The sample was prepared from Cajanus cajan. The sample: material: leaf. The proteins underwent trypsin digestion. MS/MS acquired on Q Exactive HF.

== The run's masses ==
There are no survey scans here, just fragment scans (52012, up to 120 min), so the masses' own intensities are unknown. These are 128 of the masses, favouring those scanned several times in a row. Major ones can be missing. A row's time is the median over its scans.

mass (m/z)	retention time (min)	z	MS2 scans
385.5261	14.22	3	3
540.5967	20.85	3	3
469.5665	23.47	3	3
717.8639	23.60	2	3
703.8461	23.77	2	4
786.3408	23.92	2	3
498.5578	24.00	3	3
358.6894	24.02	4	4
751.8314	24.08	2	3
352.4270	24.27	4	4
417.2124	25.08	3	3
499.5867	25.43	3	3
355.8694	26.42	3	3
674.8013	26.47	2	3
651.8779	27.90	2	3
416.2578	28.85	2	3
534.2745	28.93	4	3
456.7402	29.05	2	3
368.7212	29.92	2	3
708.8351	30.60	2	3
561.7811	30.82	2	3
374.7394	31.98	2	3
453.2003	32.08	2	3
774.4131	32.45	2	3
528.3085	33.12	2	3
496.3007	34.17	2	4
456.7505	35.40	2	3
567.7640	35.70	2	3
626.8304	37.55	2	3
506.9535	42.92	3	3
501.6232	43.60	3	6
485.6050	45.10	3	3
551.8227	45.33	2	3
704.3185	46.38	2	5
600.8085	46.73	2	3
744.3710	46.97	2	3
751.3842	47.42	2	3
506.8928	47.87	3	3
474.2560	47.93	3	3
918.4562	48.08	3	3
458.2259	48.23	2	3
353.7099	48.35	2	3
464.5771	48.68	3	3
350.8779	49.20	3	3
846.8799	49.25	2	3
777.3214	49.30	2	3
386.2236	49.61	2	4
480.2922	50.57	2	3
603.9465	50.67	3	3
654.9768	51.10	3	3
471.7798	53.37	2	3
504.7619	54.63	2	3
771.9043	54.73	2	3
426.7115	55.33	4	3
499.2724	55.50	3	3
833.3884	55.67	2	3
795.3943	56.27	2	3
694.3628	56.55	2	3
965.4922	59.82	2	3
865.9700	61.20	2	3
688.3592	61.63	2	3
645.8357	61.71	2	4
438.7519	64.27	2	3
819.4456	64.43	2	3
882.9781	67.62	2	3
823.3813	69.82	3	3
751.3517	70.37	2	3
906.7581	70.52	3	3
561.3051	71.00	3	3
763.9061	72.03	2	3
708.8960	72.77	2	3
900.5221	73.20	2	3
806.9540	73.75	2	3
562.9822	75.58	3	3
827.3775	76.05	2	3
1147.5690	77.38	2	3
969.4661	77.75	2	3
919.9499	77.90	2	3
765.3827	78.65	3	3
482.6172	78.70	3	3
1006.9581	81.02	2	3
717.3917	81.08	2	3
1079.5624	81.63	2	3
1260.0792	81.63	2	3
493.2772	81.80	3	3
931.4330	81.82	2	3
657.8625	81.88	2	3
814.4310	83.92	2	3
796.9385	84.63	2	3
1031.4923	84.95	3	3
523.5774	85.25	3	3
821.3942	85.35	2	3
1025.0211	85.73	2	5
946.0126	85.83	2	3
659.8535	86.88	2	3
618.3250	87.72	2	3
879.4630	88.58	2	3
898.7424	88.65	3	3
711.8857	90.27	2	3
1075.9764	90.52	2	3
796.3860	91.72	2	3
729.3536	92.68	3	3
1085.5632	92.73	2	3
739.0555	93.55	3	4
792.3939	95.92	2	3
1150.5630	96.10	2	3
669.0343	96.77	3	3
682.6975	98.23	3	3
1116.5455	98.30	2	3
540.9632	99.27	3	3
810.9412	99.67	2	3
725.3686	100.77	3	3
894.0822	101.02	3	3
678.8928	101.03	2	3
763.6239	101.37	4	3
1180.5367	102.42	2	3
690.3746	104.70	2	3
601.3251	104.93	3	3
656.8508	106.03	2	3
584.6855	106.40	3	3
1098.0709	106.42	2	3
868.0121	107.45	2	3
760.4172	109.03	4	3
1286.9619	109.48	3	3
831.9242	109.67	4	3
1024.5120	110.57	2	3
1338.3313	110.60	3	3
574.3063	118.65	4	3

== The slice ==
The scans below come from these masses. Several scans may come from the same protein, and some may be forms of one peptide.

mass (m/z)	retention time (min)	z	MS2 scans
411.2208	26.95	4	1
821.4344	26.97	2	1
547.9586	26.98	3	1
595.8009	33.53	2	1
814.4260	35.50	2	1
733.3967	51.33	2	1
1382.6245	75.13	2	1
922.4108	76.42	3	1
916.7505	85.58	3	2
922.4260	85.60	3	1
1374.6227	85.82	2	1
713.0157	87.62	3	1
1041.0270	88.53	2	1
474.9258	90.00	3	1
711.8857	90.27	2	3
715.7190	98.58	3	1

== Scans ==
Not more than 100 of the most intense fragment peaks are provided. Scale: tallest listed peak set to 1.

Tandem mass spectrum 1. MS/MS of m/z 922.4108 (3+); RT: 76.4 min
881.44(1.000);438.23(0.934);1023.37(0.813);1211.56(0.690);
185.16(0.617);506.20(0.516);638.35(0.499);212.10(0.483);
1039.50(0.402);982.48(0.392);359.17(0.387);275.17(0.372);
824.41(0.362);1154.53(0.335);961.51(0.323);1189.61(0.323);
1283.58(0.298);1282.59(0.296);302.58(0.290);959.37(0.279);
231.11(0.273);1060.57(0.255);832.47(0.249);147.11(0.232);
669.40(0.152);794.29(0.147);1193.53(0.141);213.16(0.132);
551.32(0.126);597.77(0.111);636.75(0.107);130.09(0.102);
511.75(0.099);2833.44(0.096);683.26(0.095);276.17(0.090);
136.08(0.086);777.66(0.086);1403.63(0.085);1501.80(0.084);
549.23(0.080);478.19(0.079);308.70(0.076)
Interpretation: VIPNFM[+15.9949]C[+57.0215]QGGDFTAGN[+0.9840]GTGGESIYGAK [0.98]
Peak annotations: 881.44 is y9, 438.23 is y4, 1211.56 is y13, 185.16 is a2, 506.20 is internal PNFM[+15.9949], 638.35 is y6, 212.10 is internal PN, 1039.50 is y11, 982.48 is y10, 359.17 is internal PNF, 275.17 is y3, 824.41 is y8, 1154.53 is y12, 1283.58 is y14 isotope, 1282.59 is y14, 147.11 is y1, 794.29 is internal PNFM[+15.9949]C[+57.0215]Q, 1193.53 is y13-H2O, 213.16 is b2, 551.32 is y5, 130.09 is y1-NH3, 136.08 is Y immonium

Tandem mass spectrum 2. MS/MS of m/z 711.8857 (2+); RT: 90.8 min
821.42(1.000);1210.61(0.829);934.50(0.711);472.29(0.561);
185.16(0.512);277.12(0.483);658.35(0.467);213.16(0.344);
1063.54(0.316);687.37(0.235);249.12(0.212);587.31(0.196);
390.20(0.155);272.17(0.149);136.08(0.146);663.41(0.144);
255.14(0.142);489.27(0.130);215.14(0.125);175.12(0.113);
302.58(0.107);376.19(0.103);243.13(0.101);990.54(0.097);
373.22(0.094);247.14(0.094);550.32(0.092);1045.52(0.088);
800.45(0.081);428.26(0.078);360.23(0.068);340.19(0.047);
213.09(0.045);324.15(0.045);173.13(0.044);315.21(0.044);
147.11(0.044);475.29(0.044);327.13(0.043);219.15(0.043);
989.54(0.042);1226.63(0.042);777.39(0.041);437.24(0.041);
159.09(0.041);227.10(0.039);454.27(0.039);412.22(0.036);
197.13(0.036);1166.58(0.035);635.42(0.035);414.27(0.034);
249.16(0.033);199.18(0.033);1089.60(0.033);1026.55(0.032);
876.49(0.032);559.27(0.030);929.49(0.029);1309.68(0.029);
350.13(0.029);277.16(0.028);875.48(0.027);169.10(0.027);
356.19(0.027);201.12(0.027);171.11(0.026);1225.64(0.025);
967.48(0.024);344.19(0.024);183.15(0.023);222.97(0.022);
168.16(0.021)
Interpretation: IVFELYADVTPR [0.99]
Peak annotations: 821.42 is y7, 1210.61 is y10, 934.50 is y8, 472.29 is y4, 185.16 is a2, 277.12 is internal FE, 658.35 is y6, 213.16 is b2, 1063.54 is y9, 249.12 is internal FE-CO, 587.31 is y5, 390.20 is internal FEL, 272.17 is y2, 136.08 is Y immonium, 255.14 is y2-NH3, 489.27 is b4, 175.12 is y1, 376.19 is internal VFE, 373.22 is y3, 247.14 is internal VF, 1045.52 is y9-H2O, 360.23 is b3, 173.13 is internal VT-CO, 219.15 is internal VF-CO, 454.27 is y4-H2O, 249.16 is internal LY-CO, 1309.68 is y11, 350.13 is internal YAD, 277.16 is internal LY, 356.19 is y3-NH3, 201.12 is internal VT
Probably co-isolated: EIPPELILPDNVLPDKAEK/3 at m/z 710.73, with 147.11 is y1, 243.13 is b2, 340.19 is b3, 437.24 is b4, 475.29 is y4, 687.37 is y6, 800.45 is y7, 1225.64 is y11

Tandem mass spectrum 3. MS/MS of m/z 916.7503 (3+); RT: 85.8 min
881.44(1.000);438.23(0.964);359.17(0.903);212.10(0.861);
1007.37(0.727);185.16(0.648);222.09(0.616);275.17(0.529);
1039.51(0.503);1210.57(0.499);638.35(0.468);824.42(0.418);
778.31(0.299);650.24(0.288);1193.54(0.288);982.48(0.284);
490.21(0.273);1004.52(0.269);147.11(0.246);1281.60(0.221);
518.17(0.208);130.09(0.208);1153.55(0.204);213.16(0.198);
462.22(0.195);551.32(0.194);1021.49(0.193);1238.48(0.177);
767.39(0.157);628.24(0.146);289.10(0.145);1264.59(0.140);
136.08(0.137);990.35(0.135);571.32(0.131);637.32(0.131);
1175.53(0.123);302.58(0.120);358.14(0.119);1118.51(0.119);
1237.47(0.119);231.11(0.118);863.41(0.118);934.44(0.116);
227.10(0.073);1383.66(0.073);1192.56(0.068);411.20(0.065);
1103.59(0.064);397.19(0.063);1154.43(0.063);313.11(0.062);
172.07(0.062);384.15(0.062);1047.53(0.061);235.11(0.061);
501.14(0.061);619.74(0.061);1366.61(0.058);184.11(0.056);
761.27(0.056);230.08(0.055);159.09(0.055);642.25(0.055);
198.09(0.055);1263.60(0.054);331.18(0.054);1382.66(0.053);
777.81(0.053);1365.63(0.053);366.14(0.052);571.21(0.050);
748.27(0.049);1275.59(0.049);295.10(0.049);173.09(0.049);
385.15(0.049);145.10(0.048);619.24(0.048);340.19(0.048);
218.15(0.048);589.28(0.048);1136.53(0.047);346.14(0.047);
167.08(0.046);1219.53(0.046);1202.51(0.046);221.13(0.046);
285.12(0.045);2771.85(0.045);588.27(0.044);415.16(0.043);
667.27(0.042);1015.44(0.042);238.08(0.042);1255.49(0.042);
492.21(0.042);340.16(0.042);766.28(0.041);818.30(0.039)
Compared with scan 1, the neutral mass is about 16.98 Da lighter. The peaks in common include that scan's y3, y4, y5, y6, y8, y9, y10 and y11.
Interpretation: VIPNFMC[+57.0215]QGGDFTAGNGTGGESIYGAK [0.99]
Peak annotations: 881.44 is y9, 438.23 is y4, 359.17 is internal PNF, 212.10 is internal PN, 185.16 is a2, 275.17 is y3, 1039.51 is y11, 1210.57 is y13, 638.35 is y6, 824.42 is y8, 778.31 is internal PNFMC[+57.0215]Q, 650.24 is internal PNFMC[+57.0215], 1193.54 is y13-NH3, 982.48 is y10, 490.21 is internal PNFM, 147.11 is y1, 1281.60 is y14, 130.09 is y1-NH3, 1153.55 is y12, 213.16 is b2, 551.32 is y5, 1021.49 is y11-H2O, 767.39 is y7, 289.10 is internal C[+57.0215]Q, 1264.59 is y14-NH3, 136.08 is Y immonium, 571.32 is b5, 358.14 is internal QGGD, 1383.66 is y15 isotope, 1192.56 is y13-H2O, 172.07 is internal GN, 184.11 is internal PN-CO, 230.08 is internal GGD, 1263.60 is y14-H2O, 1382.66 is y15, 1365.63 is y15-NH3, 173.09 is internal TA, 145.10 is internal TA-CO, 218.15 is y2, 1219.53 is b11, 1202.51 is b11-NH3

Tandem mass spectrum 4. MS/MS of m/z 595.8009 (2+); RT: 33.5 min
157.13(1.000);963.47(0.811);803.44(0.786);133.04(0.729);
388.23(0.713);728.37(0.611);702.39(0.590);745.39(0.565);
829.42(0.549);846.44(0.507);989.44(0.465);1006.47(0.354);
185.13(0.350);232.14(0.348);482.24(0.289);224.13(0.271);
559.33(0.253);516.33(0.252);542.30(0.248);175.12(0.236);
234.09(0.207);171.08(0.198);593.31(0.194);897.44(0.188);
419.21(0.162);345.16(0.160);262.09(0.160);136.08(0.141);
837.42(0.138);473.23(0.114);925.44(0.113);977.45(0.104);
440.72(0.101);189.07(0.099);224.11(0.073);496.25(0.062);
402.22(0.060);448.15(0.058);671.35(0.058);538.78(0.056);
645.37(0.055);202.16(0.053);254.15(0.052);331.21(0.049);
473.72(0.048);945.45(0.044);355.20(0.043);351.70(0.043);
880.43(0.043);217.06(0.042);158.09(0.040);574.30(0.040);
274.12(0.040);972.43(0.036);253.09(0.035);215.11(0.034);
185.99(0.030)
Interpretation: none found

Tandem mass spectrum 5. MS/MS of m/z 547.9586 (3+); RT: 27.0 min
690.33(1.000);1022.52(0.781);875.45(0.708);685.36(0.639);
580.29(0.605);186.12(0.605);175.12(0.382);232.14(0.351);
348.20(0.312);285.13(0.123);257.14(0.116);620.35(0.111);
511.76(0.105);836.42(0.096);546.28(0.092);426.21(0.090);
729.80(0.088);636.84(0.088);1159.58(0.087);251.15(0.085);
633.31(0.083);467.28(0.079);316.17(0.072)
Interpretation: SGKPLHFK[+57.0215]GSSFHR [0.90]
Peak annotations: 690.33 is y6, 1022.52 is y8, 875.45 is y7, 685.36 is y11++, 580.29 is y9++, 186.12 is internal GK, 175.12 is y1, 348.20 is internal PLH, 285.13 is internal HF, 257.14 is internal HF-CO, 620.35 is b6, 511.76 is y8++, 546.28 is y4, 636.84 is y10++, 1159.58 is y9, 251.15 is internal LH, 633.31 is y5

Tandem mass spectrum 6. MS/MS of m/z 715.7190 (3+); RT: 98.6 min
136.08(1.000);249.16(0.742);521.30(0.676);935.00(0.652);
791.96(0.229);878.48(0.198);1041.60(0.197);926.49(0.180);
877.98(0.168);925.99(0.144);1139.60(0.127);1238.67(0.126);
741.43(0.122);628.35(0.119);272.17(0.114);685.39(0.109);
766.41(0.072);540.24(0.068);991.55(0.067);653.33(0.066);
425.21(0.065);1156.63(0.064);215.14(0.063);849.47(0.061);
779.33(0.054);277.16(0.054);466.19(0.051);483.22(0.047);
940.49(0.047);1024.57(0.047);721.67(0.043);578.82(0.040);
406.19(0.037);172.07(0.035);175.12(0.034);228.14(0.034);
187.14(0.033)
Interpretation: YINGDTLIVDGGLWLSRPR [0.99]
Peak annotations: 136.08 is Y immonium, 249.16 is a2, 521.30 is y9++, 935.00 is y17++, 791.96 is y14++, 878.48 is y16++ isotope, 1041.60 is y9, 926.49 is y17-NH3++, 877.98 is y16++, 925.99 is y17-H2O++, 1139.60 is y10-NH3, 1238.67 is y11-NH3, 741.43 is y13++, 628.35 is y11++, 272.17 is y2, 991.55 is y18++, 1156.63 is y10, 215.14 is internal TL, 849.47 is y15++, 277.16 is b2, 1024.57 is y9-NH3, 578.82 is y10++, 172.07 is internal NG, 175.12 is y1, 228.14 is internal IN, 187.14 is internal TL-CO

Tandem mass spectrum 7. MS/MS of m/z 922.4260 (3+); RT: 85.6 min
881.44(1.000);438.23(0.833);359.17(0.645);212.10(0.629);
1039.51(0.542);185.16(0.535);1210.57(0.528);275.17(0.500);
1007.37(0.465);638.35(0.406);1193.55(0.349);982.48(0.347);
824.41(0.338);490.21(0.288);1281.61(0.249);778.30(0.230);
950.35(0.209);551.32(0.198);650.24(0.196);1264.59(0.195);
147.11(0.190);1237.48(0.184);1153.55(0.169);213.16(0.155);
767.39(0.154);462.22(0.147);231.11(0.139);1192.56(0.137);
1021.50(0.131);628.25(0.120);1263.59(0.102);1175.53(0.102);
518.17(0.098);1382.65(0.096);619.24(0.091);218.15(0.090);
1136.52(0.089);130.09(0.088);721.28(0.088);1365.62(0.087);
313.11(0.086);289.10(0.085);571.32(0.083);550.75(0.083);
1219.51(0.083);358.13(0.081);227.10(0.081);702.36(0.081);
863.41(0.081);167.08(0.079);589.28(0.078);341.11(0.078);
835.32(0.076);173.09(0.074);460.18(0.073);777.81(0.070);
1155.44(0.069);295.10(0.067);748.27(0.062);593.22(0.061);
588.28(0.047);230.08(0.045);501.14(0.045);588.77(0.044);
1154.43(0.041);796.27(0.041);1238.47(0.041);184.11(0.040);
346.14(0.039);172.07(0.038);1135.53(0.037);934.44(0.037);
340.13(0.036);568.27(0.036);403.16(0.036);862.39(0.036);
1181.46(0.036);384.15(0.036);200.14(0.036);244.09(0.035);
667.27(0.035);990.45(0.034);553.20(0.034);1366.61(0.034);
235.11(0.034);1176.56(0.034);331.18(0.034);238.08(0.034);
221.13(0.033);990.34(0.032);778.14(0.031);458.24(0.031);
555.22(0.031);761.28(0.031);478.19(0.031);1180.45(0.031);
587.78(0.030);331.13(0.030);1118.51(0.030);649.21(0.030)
Interpretation: VIPNFM[+15.9949]C[+57.0215]QGGDFTAGNGTGGESIYGAK picked at isotope +1 [0.90]
Peak annotations: 881.44 is y9, 438.23 is y4, 359.17 is internal PNF, 212.10 is internal PN, 1039.51 is y11, 185.16 is a2, 1210.57 is y13, 275.17 is y3, 638.35 is y6, 1193.55 is y13-NH3, 982.48 is y10, 824.41 is y8, 1281.61 is y14, 551.32 is y5, 1264.59 is y14-NH3, 147.11 is y1, 1153.55 is y12, 213.16 is b2, 767.39 is y7, 1192.56 is y13-H2O, 1021.50 is y11-H2O, 1263.59 is y14-H2O, 1382.65 is y15, 218.15 is y2, 1136.52 is y12-NH3, 130.09 is y1-NH3, 1365.62 is y15-NH3, 289.10 is internal C[+57.0215]Q, 571.32 is b5, 1219.51 is y24-NH3++, 358.13 is internal QGGD, 173.09 is internal TA, 230.08 is internal GGD, 184.11 is internal PN-CO, 172.07 is internal GN, 1135.53 is y12-H2O, 568.27 is y12-H2O++, 200.14 is y2-H2O, 244.09 is internal GGE, 331.13 is internal GGES

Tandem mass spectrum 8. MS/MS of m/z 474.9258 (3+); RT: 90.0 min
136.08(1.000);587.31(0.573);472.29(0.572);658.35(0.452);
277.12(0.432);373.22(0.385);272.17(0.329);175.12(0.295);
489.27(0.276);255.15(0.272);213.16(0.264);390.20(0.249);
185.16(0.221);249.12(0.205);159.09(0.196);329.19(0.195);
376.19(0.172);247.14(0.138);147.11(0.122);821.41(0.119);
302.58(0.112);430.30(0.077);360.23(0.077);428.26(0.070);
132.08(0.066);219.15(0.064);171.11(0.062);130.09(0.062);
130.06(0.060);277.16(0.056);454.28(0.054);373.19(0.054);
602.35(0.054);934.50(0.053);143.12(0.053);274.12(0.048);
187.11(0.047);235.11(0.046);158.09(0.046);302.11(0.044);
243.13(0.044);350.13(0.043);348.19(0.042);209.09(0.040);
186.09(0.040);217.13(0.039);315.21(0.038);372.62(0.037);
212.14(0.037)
The same neutral mass as scan 2, at another charge. Shared peaks include that scan's y1, y2, y3, y4, y5, y6, y7 and y8.
Interpretation: IVFELYADVTPR [0.99]
Peak annotations: 136.08 is Y immonium, 587.31 is y5, 472.29 is y4, 658.35 is y6, 277.12 is internal FE, 373.22 is y3, 272.17 is y2, 175.12 is y1, 489.27 is b4, 255.15 is y2-NH3, 213.16 is b2, 390.20 is internal FEL, 185.16 is a2, 249.12 is internal FE-CO, 376.19 is internal VFE, 247.14 is internal VF, 821.41 is y7, 360.23 is b3, 219.15 is internal VF-CO, 277.16 is internal LY, 454.28 is y4-H2O, 602.35 is b5, 934.50 is y8, 235.11 is internal YA, 158.09 is y1-NH3, 243.13 is internal EL, 350.13 is internal YAD, 348.19 is internal LYA

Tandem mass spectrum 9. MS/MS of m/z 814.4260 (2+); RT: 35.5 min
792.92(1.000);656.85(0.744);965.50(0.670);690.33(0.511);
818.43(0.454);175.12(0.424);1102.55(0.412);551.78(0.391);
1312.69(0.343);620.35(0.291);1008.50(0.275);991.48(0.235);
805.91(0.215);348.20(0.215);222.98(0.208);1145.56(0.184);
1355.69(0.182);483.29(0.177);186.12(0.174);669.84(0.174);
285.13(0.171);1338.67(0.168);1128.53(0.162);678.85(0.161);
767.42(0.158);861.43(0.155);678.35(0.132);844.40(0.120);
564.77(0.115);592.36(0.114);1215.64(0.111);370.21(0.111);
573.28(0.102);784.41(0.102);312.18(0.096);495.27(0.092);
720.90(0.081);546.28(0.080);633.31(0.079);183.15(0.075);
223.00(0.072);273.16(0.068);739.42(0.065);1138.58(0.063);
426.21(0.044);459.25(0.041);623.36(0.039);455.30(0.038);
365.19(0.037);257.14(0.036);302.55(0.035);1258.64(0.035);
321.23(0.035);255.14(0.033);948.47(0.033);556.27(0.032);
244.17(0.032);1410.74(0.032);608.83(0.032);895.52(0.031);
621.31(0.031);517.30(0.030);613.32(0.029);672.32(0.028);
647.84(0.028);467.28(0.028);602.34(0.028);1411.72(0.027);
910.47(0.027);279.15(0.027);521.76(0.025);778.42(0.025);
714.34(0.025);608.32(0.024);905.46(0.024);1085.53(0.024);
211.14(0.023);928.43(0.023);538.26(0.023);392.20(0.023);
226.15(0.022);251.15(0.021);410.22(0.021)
Compared with scan 5, this peptide measures about 14.02 Da lighter. Recurring here: that scan's b6, y1, y4, y5 and y6. Moved by the same mass, divided by the ion's charge: that scan's y7 to 861.43, y8 to 1008.50, y9 to 1145.56, y9++ to 573.28, y11++ to 678.35.
Interpretation: SGKPLHFK[+43.0058]GSSFHR [0.90]
Peak annotations: 690.33 is y6, 175.12 is y1, 620.35 is b6, 1008.50 is y8, 991.48 is y8-NH3, 805.91 is precursor-NH3++, 348.20 is internal PLH, 1145.56 is y9, 1355.69 is y11, 483.29 is b5, 669.84 is y11-NH3++, 1338.67 is y11-NH3, 1128.53 is y9-NH3, 678.85 is y11++ isotope, 767.42 is b7, 861.43 is y7, 678.35 is y11++, 844.40 is y7-NH3, 564.77 is y9-NH3++, 592.36 is a6, 370.21 is b4, 573.28 is y9++, 312.18 is y2, 495.27 is internal PLHF, 546.28 is y4, 633.31 is y5, 273.16 is b3, 739.42 is a7, 459.25 is y3, 455.30 is a5, 1258.64 is y10, 255.14 is b3-H2O, 621.31 is y10-NH3++, 672.32 is y6-H2O, 602.34 is b6-H2O

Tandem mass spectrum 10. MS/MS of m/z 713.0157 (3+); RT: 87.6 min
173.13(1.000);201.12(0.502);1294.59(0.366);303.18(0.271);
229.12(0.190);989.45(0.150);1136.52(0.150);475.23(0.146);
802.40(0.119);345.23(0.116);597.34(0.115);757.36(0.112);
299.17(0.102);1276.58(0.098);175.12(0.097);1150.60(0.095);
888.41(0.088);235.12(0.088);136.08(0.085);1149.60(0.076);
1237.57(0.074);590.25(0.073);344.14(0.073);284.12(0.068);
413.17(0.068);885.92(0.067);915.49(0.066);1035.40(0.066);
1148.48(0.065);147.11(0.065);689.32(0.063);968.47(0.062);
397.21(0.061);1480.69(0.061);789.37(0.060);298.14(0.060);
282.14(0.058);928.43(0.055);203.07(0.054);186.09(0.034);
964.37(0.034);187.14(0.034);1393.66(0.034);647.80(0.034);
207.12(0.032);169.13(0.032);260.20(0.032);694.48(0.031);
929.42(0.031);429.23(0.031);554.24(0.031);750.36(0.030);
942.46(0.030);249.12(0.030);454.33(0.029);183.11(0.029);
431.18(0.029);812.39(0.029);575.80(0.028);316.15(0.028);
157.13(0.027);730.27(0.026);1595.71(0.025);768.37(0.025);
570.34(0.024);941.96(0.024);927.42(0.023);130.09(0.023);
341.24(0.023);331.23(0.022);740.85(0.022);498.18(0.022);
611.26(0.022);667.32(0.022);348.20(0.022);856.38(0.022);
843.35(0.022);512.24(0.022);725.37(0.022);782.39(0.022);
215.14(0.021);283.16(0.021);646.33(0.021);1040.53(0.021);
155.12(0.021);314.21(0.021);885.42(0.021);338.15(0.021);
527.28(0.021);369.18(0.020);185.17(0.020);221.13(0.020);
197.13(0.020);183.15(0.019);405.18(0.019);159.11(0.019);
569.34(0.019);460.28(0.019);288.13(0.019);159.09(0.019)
Interpretation: TVLDIDSVGTFTMC[+57.0215]HEALK [0.99]
Peak annotations: 173.13 is a2, 201.12 is b2, 1294.59 is y11, 229.12 is internal LD, 989.45 is y8, 1136.52 is y9, 597.34 is y5, 757.36 is y6, 299.17 is y5++, 1276.58 is y11-H2O, 888.41 is y7, 1237.57 is y10, 344.14 is internal DID, 147.11 is y1, 1480.69 is y13, 298.14 is internal IDS-H2O, 203.07 is internal DS, 1393.66 is y12, 647.80 is y11++, 260.20 is y2, 429.23 is b4, 249.12 is internal TF, 183.11 is b2-H2O, 431.18 is internal DIDS, 316.15 is internal IDS, 1595.71 is y14, 130.09 is y1-NH3, 331.23 is y3, 740.85 is y13++, 498.18 is internal C[+57.0215]HEA, 314.21 is b3, 338.15 is internal HEA, 221.13 is internal TF-CO, 460.28 is y4

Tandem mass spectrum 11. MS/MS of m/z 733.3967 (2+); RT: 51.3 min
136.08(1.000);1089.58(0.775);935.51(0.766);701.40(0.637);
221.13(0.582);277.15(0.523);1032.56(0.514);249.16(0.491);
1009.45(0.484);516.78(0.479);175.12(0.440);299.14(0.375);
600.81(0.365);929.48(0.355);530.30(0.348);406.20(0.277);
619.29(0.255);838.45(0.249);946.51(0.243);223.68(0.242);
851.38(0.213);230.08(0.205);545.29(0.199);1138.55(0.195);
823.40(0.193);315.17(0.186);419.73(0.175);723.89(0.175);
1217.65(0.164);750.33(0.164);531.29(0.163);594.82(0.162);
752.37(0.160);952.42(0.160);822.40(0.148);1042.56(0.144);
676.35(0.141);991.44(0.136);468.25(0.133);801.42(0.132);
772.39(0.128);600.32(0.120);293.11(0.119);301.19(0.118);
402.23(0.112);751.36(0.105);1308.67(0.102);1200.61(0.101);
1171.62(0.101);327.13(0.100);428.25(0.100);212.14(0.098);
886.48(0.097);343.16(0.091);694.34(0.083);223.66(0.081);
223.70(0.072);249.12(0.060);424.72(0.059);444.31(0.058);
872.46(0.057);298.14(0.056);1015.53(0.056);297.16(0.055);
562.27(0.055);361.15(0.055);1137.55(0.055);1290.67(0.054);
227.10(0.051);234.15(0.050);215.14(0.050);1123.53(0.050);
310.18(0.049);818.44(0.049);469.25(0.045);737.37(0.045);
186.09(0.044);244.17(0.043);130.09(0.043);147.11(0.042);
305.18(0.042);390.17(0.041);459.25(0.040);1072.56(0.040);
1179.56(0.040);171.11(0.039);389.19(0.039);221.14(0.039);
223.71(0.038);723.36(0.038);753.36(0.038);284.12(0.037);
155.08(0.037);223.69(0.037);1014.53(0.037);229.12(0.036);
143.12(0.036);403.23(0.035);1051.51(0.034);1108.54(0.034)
Interpretation: not identified
Some peaks fit a peptide that may have been co-isolated: TFQGPPHGIQVER/2 at m/z 733.38, with 175.12 is y1, 249.12 is b2, 403.23 is y3, 531.29 is y4, 701.40 is y6, 838.45 is y7, 935.51 is y8, 1032.56 is y9, 1089.58 is y10, 1217.65 is y11

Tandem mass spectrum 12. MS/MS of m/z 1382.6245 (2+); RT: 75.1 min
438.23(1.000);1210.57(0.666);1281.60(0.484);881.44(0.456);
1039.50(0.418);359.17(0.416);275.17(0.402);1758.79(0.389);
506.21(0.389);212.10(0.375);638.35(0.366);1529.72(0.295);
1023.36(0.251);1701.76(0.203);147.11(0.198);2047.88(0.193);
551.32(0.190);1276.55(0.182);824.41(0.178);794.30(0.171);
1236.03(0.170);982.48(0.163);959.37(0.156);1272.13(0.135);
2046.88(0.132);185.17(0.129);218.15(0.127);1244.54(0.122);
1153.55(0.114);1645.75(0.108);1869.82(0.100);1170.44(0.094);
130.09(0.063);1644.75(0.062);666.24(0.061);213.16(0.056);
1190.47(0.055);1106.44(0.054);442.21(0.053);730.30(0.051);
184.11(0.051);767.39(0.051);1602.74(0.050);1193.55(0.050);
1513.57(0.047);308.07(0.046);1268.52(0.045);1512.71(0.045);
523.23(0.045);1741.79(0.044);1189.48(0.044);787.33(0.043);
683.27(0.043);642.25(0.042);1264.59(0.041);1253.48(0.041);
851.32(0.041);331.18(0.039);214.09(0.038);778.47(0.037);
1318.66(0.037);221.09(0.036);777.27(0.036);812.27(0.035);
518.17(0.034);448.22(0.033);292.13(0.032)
Relative to scan 1, this peptide measures about 0.98 Da lighter. The peaks in common include scan 1's y3, y4, y5, y6, y8, y9, y10 and y11. Shifted by that mass: that scan's y12 to 1153.55, y13 to 1210.57, y14 to 1281.60.
Interpretation: VIPNFM[+15.9949]C[+57.0215]QGGDFTAGNGTGGESIYGAK [0.99]
Peak annotations: 438.23 is y4, 1210.57 is y13, 1281.60 is y14, 881.44 is y9, 1039.50 is y11, 359.17 is internal PNF, 275.17 is y3, 1758.79 is y19, 506.21 is internal PNFM[+15.9949], 212.10 is internal PN, 638.35 is y6, 1529.72 is y16, 1701.76 is y18, 147.11 is y1, 2047.88 is y21 isotope, 551.32 is y5, 1276.55 is y25++, 824.41 is y8, 794.30 is internal PNFM[+15.9949]C[+57.0215]Q, 982.48 is y10, 2046.88 is y21, 185.17 is a2, 218.15 is y2, 1244.54 is y25-CH4SO++, 1153.55 is y12, 1645.75 is y17 isotope, 1869.82 is y20-NH3, 130.09 is y1-NH3, 1644.75 is y17, 666.24 is internal PNFM[+15.9949]C[+57.0215], 213.16 is b2, 184.11 is internal PN-CO, 767.39 is y7, 1193.55 is y13-NH3, 308.07 is internal M[+15.9949]C[+57.0215], 1512.71 is y16-NH3, 1264.59 is y14-NH3, 221.09 is internal YG, 292.13 is internal YGA

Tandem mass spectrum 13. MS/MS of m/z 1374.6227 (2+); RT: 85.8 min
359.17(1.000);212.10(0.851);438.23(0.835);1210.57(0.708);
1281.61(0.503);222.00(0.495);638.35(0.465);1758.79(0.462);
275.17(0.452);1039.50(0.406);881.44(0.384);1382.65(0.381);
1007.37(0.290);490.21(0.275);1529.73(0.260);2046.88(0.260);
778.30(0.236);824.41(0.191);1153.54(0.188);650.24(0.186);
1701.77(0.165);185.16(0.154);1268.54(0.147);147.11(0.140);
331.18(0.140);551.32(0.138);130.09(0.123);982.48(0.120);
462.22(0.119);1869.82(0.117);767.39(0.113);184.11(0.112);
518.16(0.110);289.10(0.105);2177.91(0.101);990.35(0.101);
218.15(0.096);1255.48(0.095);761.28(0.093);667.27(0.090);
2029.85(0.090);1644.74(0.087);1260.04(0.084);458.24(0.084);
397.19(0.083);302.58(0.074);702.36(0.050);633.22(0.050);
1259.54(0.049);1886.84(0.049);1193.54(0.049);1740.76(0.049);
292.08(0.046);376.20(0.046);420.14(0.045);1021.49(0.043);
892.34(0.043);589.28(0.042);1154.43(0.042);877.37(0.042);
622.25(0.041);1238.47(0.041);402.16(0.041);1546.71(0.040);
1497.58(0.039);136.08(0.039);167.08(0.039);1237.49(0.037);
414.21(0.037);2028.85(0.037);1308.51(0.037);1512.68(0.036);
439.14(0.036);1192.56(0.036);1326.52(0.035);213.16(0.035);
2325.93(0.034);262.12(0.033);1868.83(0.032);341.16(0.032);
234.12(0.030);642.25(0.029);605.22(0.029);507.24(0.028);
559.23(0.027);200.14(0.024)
The same neutral mass as scan 3, at another charge and at about the same time. Shared peaks include that scan's y8, y9, y10, y11, y12, y13, y14 and y15.
Interpretation: VIPNFMC[+57.0215]QGGDFTAGNGTGGESIYGAK [0.99]
Peak annotations: 359.17 is internal PNF, 212.10 is internal PN, 438.23 is y4, 1210.57 is y13, 1281.61 is y14, 638.35 is y6, 1758.79 is y19, 275.17 is y3, 1039.50 is y11, 881.44 is y9, 1382.65 is y15, 490.21 is internal PNFM, 1529.73 is y16, 2046.88 is y21, 778.30 is internal PNFMC[+57.0215]Q, 824.41 is y8, 1153.54 is y12, 650.24 is internal PNFMC[+57.0215], 1701.77 is y18, 185.16 is a2, 1268.54 is y25++, 147.11 is y1, 551.32 is y5, 130.09 is y1-NH3, 982.48 is y10, 1869.82 is y20-NH3, 767.39 is y7, 184.11 is internal PN-CO, 289.10 is internal C[+57.0215]Q, 2177.91 is y22, 218.15 is y2, 2029.85 is y21-NH3, 1644.74 is y17, 1260.04 is y25-NH3++, 702.36 is b6, 1259.54 is y25-H2O++, 1886.84 is y20, 1193.54 is y13-NH3, 292.08 is internal MC[+57.0215], 420.14 is internal MC[+57.0215]Q, 1021.49 is y11-H2O, 136.08 is Y immonium, 1512.68 is y16-NH3, 439.14 is internal FMC[+57.0215], 1192.56 is y13-H2O, 213.16 is b2, 262.12 is internal NF, 1868.83 is y20-H2O, 234.12 is internal NF-CO, 200.14 is y2-H2O

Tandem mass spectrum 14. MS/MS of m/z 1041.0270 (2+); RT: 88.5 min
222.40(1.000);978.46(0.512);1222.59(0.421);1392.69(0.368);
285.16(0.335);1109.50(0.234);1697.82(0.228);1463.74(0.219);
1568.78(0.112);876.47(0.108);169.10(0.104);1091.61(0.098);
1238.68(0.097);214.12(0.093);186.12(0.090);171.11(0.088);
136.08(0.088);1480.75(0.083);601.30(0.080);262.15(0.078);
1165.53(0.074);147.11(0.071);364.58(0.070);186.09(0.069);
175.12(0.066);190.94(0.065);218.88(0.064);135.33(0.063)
Interpretation: VLQNYAGILMPNTEQSFR [0.90]
Peak annotations: 978.46 is y8, 1222.59 is y10, 1392.69 is y12, 1109.50 is y9, 1463.74 is y13, 136.08 is Y immonium, 601.30 is b5-NH3, 175.12 is y1

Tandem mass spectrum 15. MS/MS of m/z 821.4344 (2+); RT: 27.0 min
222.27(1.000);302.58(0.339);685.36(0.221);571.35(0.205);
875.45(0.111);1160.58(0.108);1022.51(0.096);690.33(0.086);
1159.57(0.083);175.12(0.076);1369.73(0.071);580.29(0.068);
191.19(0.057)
Interpretation: SGKPLHFK[+57.0215]GSSFHR [0.30]; or SGKPLHFKGSSFH[+57.0215]R [0.05]
The site of the modification is ambiguous.
Peak annotations, taking the likeliest candidate: 685.36 is y11++, 875.45 is y7, 1160.58 is y9 isotope, 1022.51 is y8, 690.33 is y6, 1159.57 is y9, 175.12 is y1, 1369.73 is y11, 580.29 is y9++

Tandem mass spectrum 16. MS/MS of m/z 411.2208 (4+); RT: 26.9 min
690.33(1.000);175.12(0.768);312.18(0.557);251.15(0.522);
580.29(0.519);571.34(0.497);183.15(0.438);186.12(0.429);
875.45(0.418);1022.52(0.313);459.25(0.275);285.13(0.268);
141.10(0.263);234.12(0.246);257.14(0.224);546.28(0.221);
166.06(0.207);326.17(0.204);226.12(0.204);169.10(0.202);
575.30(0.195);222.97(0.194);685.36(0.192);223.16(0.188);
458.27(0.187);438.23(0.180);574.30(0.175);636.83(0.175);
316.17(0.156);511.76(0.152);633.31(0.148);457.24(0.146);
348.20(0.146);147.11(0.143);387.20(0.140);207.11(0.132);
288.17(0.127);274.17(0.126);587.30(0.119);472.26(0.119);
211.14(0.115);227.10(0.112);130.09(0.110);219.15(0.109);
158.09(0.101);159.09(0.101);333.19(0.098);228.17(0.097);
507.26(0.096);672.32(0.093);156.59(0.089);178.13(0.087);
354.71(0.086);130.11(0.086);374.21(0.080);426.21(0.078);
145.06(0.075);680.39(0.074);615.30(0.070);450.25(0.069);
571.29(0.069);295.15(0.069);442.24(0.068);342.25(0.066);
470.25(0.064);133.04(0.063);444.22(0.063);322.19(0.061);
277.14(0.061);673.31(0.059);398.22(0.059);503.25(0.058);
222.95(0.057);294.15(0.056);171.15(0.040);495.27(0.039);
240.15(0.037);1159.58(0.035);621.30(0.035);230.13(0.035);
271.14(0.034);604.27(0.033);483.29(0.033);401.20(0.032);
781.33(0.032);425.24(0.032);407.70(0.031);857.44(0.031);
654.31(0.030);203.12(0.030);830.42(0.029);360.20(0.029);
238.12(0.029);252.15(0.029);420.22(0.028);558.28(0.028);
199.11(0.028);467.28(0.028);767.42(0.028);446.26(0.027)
Same neutral mass as scan 5, in a different charge state and at about the same time. The peaks in common include scan 5's y6, y7, y8, y8++, y9, y9++, y10++ and y11++.
Interpretation: SGKPLHFK[+57.0215]GSSFHR [0.90]
Peak annotations: 690.33 is y6, 175.12 is y1, 312.18 is y2, 251.15 is internal LH, 580.29 is y9++, 183.15 is internal PL-CO, 186.12 is internal GK, 875.45 is y7, 1022.52 is y8, 459.25 is y3, 285.13 is internal HF, 257.14 is internal HF-CO, 546.28 is y4, 685.36 is y11++, 223.16 is internal LH-CO, 438.23 is y7++, 636.83 is y10++, 511.76 is y8++, 633.31 is y5, 457.24 is y11+++, 348.20 is internal PLH, 387.20 is y9+++, 211.14 is internal PL, 158.09 is y1-NH3, 333.19 is internal FK[+57.0215], 672.32 is y6-H2O, 156.59 is y2++, 145.06 is b2, 680.39 is internal PLHFK[+57.0215], 615.30 is y5-H2O, 571.29 is y9-H2O++, 295.15 is y2-NH3, 470.25 is internal HFK[+57.0215], 673.31 is y6-NH3, 398.22 is internal LHF, 503.25 is y8-NH3++, 495.27 is internal PLHF, 1159.58 is y9, 230.13 is y3++, 483.29 is b5, 857.44 is y7-H2O, 767.42 is b7

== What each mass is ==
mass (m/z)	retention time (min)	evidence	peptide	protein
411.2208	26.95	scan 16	SGKPLHFK[+57.0215]GSSFHR	Peptidyl-prolyl cis-trans isomerase (A0A151RAJ7)
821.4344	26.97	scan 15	SGKPLHFK[+57.0215]GSSFHR (only a guess)	Peptidyl-prolyl cis-trans isomerase (A0A151RAJ7), if the peptide is right
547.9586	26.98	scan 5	SGKPLHFK[+57.0215]GSSFHR	Peptidyl-prolyl cis-trans isomerase (A0A151RAJ7)
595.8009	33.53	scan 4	not assigned	-
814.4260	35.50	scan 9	SGKPLHFK[+43.0058]GSSFHR	Peptidyl-prolyl cis-trans isomerase (A0A151RAJ7)
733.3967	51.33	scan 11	not assigned	-
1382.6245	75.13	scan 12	VIPNFM[+15.9949]C[+57.0215]QGGDFTAGNGTGGESIYGAK	Peptidyl-prolyl cis-trans isomerase (A0A151RAJ7)
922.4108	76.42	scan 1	VIPNFM[+15.9949]C[+57.0215]QGGDFTAGN[+0.9840]GTGGESIYGAK	Peptidyl-prolyl cis-trans isomerase (A0A151RAJ7)
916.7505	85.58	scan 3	VIPNFMC[+57.0215]QGGDFTAGNGTGGESIYGAK	Peptidyl-prolyl cis-trans isomerase (A0A151RAJ7)
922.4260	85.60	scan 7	VIPNFM[+15.9949]C[+57.0215]QGGDFTAGNGTGGESIYGAK picked at isotope +1	Peptidyl-prolyl cis-trans isomerase (A0A151RAJ7)
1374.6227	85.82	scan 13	VIPNFMC[+57.0215]QGGDFTAGNGTGGESIYGAK	Peptidyl-prolyl cis-trans isomerase (A0A151RAJ7)
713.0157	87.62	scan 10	TVLDIDSVGTFTMC[+57.0215]HEALK	2,4-dienoyl-CoA reductase [(3E)-enoyl-CoA-producing] (A0A151R032)
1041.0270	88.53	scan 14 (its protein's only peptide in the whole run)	VLQNYAGILMPNTEQSFR	RNA-binding post-transcriptional regulator csx1 (A0A151TBY3) (rests on one peptide)
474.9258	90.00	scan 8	IVFELYADVTPR	Peptidyl-prolyl cis-trans isomerase (A0A151RAJ7)
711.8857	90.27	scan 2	IVFELYADVTPR	Peptidyl-prolyl cis-trans isomerase (A0A151RAJ7)
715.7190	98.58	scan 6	YINGDTLIVDGGLWLSRPR	2,4-dienoyl-CoA reductase [(3E)-enoyl-CoA-producing] (A0A151R032)

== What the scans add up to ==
- Scans 1, 2, 3, 5, 7, 8, 9, 12, 13 and 16: 3 peptides of Peptidyl-prolyl cis-trans isomerase (KK1_039023, A0A151RAJ7). These scans cover residues 20-31 and 49-89 of its 172 residues. Scan 15 may belong here too.
- Scans 6 and 10: 2 peptides of 2,4-dienoyl-CoA reductase [(3E)-enoyl-CoA-producing] (KK1_043013, A0A151R032). These scans cover residues 107-125 and 242-260 of its 290 residues.